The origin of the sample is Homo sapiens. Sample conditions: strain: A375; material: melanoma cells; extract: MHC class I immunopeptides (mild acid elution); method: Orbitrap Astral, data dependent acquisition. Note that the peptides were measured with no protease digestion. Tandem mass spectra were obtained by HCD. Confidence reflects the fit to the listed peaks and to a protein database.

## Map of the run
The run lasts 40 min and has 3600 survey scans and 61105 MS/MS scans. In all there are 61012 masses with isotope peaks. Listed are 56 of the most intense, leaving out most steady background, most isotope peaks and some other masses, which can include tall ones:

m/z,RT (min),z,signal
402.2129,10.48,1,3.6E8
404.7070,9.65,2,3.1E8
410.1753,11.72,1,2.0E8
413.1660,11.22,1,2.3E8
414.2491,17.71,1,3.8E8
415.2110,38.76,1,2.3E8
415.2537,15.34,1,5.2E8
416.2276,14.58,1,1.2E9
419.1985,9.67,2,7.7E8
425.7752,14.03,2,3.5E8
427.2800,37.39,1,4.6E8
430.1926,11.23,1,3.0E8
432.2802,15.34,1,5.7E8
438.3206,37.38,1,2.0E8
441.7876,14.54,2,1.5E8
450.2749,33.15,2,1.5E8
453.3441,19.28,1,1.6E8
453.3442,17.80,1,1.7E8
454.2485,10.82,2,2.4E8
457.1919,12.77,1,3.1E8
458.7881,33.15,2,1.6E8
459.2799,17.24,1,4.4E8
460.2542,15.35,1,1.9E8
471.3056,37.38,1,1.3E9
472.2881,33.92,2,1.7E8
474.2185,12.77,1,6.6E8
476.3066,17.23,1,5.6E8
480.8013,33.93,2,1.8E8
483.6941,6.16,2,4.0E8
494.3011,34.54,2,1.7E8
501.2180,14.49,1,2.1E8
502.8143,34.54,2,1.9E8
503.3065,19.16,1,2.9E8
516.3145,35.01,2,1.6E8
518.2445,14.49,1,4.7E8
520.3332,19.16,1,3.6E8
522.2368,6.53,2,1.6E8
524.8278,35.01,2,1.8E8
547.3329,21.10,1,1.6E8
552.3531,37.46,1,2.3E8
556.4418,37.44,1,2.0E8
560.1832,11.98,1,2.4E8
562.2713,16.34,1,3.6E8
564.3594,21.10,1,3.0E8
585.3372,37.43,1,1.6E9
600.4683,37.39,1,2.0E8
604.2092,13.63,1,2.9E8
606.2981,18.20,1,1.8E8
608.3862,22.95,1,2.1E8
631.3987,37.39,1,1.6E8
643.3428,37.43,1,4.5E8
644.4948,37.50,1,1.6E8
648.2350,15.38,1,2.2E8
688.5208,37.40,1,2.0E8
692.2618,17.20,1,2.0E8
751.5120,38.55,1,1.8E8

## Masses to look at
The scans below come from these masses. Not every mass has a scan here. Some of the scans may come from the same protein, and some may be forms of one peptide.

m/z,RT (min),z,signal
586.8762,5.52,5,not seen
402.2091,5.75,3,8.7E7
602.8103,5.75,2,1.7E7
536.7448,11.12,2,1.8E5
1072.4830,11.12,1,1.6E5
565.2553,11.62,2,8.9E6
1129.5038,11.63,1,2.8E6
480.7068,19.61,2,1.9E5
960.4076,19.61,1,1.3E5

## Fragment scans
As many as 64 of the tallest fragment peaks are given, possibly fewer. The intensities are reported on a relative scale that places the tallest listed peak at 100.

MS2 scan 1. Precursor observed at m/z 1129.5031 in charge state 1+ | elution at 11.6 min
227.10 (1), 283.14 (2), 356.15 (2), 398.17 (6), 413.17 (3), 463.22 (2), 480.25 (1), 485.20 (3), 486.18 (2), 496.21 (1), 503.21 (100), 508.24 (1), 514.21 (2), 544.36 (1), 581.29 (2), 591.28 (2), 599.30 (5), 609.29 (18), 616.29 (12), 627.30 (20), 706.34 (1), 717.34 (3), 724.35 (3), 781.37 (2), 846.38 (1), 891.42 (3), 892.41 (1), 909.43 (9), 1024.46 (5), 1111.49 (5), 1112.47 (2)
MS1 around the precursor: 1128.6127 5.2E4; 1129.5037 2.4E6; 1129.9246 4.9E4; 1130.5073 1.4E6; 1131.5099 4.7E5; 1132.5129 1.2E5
Peak identities:
227.10: internal PE
283.14: internal PGQ
356.15: internal PEE
398.17: internal PGQD
413.17: b4
485.20: y5-H2O
486.18: y5-NH3
496.21: b5-H2O
503.21: y5
514.21: b5
599.30: a6
609.29: b6-H2O
616.29: y6
627.30: b6
706.34: b7-H2O
717.34: y7
724.35: b7
781.37: b8
846.38: y8
891.42: b9-H2O
892.41: b9-NH3
909.43: b9
1024.46: b10
1111.49: prec-H2O
1112.47: prec-NH3
Best match: GPEETLPGQDS
Confidence: very strong

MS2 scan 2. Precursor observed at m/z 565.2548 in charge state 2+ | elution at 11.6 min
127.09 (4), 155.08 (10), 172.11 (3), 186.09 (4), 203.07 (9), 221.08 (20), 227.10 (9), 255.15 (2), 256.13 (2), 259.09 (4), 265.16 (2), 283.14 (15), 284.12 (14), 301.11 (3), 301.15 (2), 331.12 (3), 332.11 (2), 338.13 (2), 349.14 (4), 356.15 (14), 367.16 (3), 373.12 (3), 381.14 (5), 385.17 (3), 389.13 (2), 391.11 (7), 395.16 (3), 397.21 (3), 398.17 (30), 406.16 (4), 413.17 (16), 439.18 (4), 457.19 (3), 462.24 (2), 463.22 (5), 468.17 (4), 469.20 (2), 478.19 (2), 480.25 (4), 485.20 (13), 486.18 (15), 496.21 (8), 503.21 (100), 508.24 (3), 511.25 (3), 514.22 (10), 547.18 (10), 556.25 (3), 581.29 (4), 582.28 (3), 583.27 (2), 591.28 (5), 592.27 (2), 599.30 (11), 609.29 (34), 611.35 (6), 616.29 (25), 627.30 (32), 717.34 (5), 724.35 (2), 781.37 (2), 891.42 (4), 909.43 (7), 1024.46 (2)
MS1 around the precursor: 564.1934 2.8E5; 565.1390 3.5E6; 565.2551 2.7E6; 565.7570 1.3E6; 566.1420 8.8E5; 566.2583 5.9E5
The same neutral mass as scan 1, in a different charge state and at about the same time. Recurring here: scan 1's b6, b7, b8, b9, b10, y5, y6 and y7.
Peak identities:
127.09: a2
155.08: b2
186.09: internal GQ
203.07: y2-H2O
221.08: y2
227.10: internal PE
256.13: a3
259.09: internal EE
283.14: internal PGQ
284.12: b3
301.11: internal GQD
331.12: y3-H2O
332.11: y3-NH3
338.13: internal PEE-H2O
349.14: y3
356.15: internal PEE
385.17: a4
389.13: y4-NH3
395.16: b4-H2O
398.17: internal PGQD
406.16: y4
413.17: b4
457.19: internal PEET
485.20: y5-H2O
486.18: y5-NH3
496.21: b5-H2O
503.21: y5
514.22: b5
556.25: prec-H2O^2
599.30: a6
609.29: b6-H2O
616.29: y6
627.30: b6
717.34: y7
724.35: b7
781.37: b8
891.42: b9-H2O
909.43: b9
1024.46: b10
Best match: GPEETLPGQDS
Confidence: very strong

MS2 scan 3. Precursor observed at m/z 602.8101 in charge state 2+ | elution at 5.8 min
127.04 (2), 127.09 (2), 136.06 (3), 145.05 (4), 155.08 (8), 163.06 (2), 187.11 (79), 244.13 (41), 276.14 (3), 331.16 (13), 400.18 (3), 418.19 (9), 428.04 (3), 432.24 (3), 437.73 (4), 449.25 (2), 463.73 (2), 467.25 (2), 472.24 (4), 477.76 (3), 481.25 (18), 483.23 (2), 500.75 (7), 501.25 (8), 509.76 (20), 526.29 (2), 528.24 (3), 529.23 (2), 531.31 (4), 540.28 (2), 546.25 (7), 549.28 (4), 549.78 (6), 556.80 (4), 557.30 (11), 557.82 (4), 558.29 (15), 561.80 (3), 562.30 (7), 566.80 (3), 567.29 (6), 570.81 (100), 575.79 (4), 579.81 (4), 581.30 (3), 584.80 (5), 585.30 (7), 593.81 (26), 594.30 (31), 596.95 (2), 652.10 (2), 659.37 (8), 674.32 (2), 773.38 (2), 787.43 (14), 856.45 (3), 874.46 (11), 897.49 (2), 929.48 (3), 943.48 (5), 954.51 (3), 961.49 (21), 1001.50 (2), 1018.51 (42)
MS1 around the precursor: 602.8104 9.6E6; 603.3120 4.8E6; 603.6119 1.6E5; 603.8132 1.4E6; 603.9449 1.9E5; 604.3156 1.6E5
Peak identities:
127.09: internal GP-CO
155.08: internal GP
187.11: y2
244.13: y3
276.14: b2
331.16: y4
400.18: y5-H2O
418.19: y5
432.24: b3
437.73: b7^2
472.24: b8-H2O^2
481.25: b8^2
500.75: b9-H2O^2
501.25: b9-NH3^2
509.76: b9^2
528.24: y6-H2O
529.23: y6-NH3
531.31: b4
546.25: y6
549.28: b10-H2O^2
549.78: b10-NH3^2
558.29: b10^2
570.81: prec-CH4SO^2
593.81: prec-H2O^2
594.30: prec-NH3^2
659.37: b5
674.32: y7
773.38: y8
787.43: b6
856.45: b7-H2O
874.46: b7
897.49: b8-CH4SO
929.48: y9
943.48: b8-H2O
954.51: b9-CH4SO
961.49: b8
1018.51: b9
Best match: M[Oxidation]KRVQQSSGPA
Confidence: very strong

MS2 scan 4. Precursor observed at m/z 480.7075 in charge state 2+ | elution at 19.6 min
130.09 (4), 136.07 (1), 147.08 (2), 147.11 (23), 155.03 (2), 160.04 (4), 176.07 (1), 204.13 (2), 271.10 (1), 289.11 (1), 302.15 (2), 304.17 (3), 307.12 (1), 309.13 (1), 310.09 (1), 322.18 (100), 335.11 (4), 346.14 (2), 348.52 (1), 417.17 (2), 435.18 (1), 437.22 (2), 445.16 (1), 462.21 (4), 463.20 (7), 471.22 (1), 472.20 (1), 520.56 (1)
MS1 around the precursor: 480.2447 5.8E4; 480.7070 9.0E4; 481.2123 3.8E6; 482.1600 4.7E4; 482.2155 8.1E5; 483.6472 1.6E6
Peak identities:
271.10: y2
471.22: y4
472.20: prec-NH3^2
Best match: [Acetyl]-ADNFSLHD
Confidence: strong

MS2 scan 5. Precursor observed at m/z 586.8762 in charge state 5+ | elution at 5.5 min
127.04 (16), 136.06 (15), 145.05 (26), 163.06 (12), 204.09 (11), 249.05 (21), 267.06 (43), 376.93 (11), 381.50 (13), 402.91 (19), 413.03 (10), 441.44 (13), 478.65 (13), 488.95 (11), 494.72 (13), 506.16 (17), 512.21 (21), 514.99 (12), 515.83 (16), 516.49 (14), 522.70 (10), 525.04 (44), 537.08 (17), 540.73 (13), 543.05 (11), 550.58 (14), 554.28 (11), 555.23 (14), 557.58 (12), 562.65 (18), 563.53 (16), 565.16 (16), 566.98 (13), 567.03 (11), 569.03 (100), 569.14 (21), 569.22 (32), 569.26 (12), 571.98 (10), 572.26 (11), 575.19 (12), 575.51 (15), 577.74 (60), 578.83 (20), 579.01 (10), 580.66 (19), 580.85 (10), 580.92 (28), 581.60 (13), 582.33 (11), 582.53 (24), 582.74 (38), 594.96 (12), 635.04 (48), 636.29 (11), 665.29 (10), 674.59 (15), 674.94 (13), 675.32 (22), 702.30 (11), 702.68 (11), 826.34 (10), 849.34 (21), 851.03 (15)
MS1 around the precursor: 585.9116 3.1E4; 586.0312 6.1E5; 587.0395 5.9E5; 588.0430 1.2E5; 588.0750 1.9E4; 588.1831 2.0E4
Peak identities: nothing assigned
Best match: not identified

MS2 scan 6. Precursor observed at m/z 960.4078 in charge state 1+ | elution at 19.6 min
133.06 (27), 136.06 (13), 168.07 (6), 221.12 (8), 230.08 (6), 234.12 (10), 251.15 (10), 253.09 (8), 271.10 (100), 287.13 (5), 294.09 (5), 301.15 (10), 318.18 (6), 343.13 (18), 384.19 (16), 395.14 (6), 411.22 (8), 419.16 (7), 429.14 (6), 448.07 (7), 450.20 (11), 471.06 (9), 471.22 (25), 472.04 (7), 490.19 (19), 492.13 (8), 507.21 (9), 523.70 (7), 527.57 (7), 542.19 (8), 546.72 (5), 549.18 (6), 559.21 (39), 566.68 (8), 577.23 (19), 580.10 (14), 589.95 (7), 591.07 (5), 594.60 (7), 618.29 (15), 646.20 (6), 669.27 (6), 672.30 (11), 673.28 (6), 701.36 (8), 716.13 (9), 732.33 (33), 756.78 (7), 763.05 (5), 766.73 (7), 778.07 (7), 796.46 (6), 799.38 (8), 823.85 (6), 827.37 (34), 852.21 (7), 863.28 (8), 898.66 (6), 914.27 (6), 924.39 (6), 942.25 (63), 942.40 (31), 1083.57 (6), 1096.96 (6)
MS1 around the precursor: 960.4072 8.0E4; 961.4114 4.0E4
Peak identities:
230.08: internal DN
251.15: internal LH
253.09: y2-H2O
271.10: y2
343.13: b3
384.19: y3
471.22: y4
490.19: b4
559.21: b5-H2O
577.23: b5
618.29: y5
672.30: b6-H2O
673.28: b6-NH3
732.33: y6
799.38: a7
827.37: b7
942.40: prec-H2O
Best match: [Acetyl]-ADNFSLHD
Confidence: very strong

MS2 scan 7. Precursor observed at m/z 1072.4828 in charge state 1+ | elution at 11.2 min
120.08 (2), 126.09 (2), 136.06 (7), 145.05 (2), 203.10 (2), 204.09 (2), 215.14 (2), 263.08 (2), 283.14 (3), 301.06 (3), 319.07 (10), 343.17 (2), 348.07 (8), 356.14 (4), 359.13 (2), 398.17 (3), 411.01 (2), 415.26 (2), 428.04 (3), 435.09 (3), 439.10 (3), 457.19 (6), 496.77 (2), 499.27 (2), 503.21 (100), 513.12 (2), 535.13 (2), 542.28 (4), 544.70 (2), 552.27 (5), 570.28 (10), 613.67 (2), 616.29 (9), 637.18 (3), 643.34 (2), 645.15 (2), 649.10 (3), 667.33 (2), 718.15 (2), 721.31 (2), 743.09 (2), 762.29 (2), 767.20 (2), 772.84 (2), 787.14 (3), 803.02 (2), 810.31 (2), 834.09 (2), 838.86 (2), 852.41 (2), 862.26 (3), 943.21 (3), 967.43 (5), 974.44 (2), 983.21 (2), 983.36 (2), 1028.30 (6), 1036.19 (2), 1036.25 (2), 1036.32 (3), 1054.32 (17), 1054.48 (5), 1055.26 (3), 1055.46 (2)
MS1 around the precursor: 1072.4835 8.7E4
Against scan 2, the neutral mass is about 57.02 Da lighter. The peaks in common include that scan's y5 and y6. Shifted by that mass: that scan's b4 to 356.14 (b3 here), b5 to 457.19 (b4 here), b6 to 570.28 (b5 here), b7 to 667.33 (b6 here), b9 to 852.41 (b8 here).
Peak identities:
215.14: internal TL
283.14: internal PGQ
356.14: b3
398.17: internal PGQD
457.19: b4
503.21: y5
542.28: a5
552.27: b5-H2O
570.28: b5
616.29: y6
667.33: b6
852.41: b8
967.43: b9
1054.48: prec-H2O
1055.46: prec-NH3
Best match: PEETLPGQDS
Confidence: very strong

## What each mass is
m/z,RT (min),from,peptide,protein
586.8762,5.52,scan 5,unassigned,-
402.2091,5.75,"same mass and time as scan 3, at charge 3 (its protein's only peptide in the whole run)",M[Oxidation]KRVQQSSGPA,TIMM10 (rests on one peptide)
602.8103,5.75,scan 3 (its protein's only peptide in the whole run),M[Oxidation]KRVQQSSGPA,TIMM10 (rests on one peptide)
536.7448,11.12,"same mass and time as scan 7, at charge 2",PEETLPGQDS,CLPB
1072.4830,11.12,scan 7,PEETLPGQDS,CLPB
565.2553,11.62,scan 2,GPEETLPGQDS,CLPB
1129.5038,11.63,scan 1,GPEETLPGQDS,CLPB
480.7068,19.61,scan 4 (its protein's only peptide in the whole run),[Acetyl]-ADNFSLHD,LGALS3 (rests on one peptide)
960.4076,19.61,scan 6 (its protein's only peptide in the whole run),[Acetyl]-ADNFSLHD,LGALS3 (rests on one peptide)

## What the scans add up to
- Scans 1, 2 and 7: 2 peptides of Mitochondrial disaggregase (CLPB, Q9H078). These scans cover residues 93-103 of its 707 residues.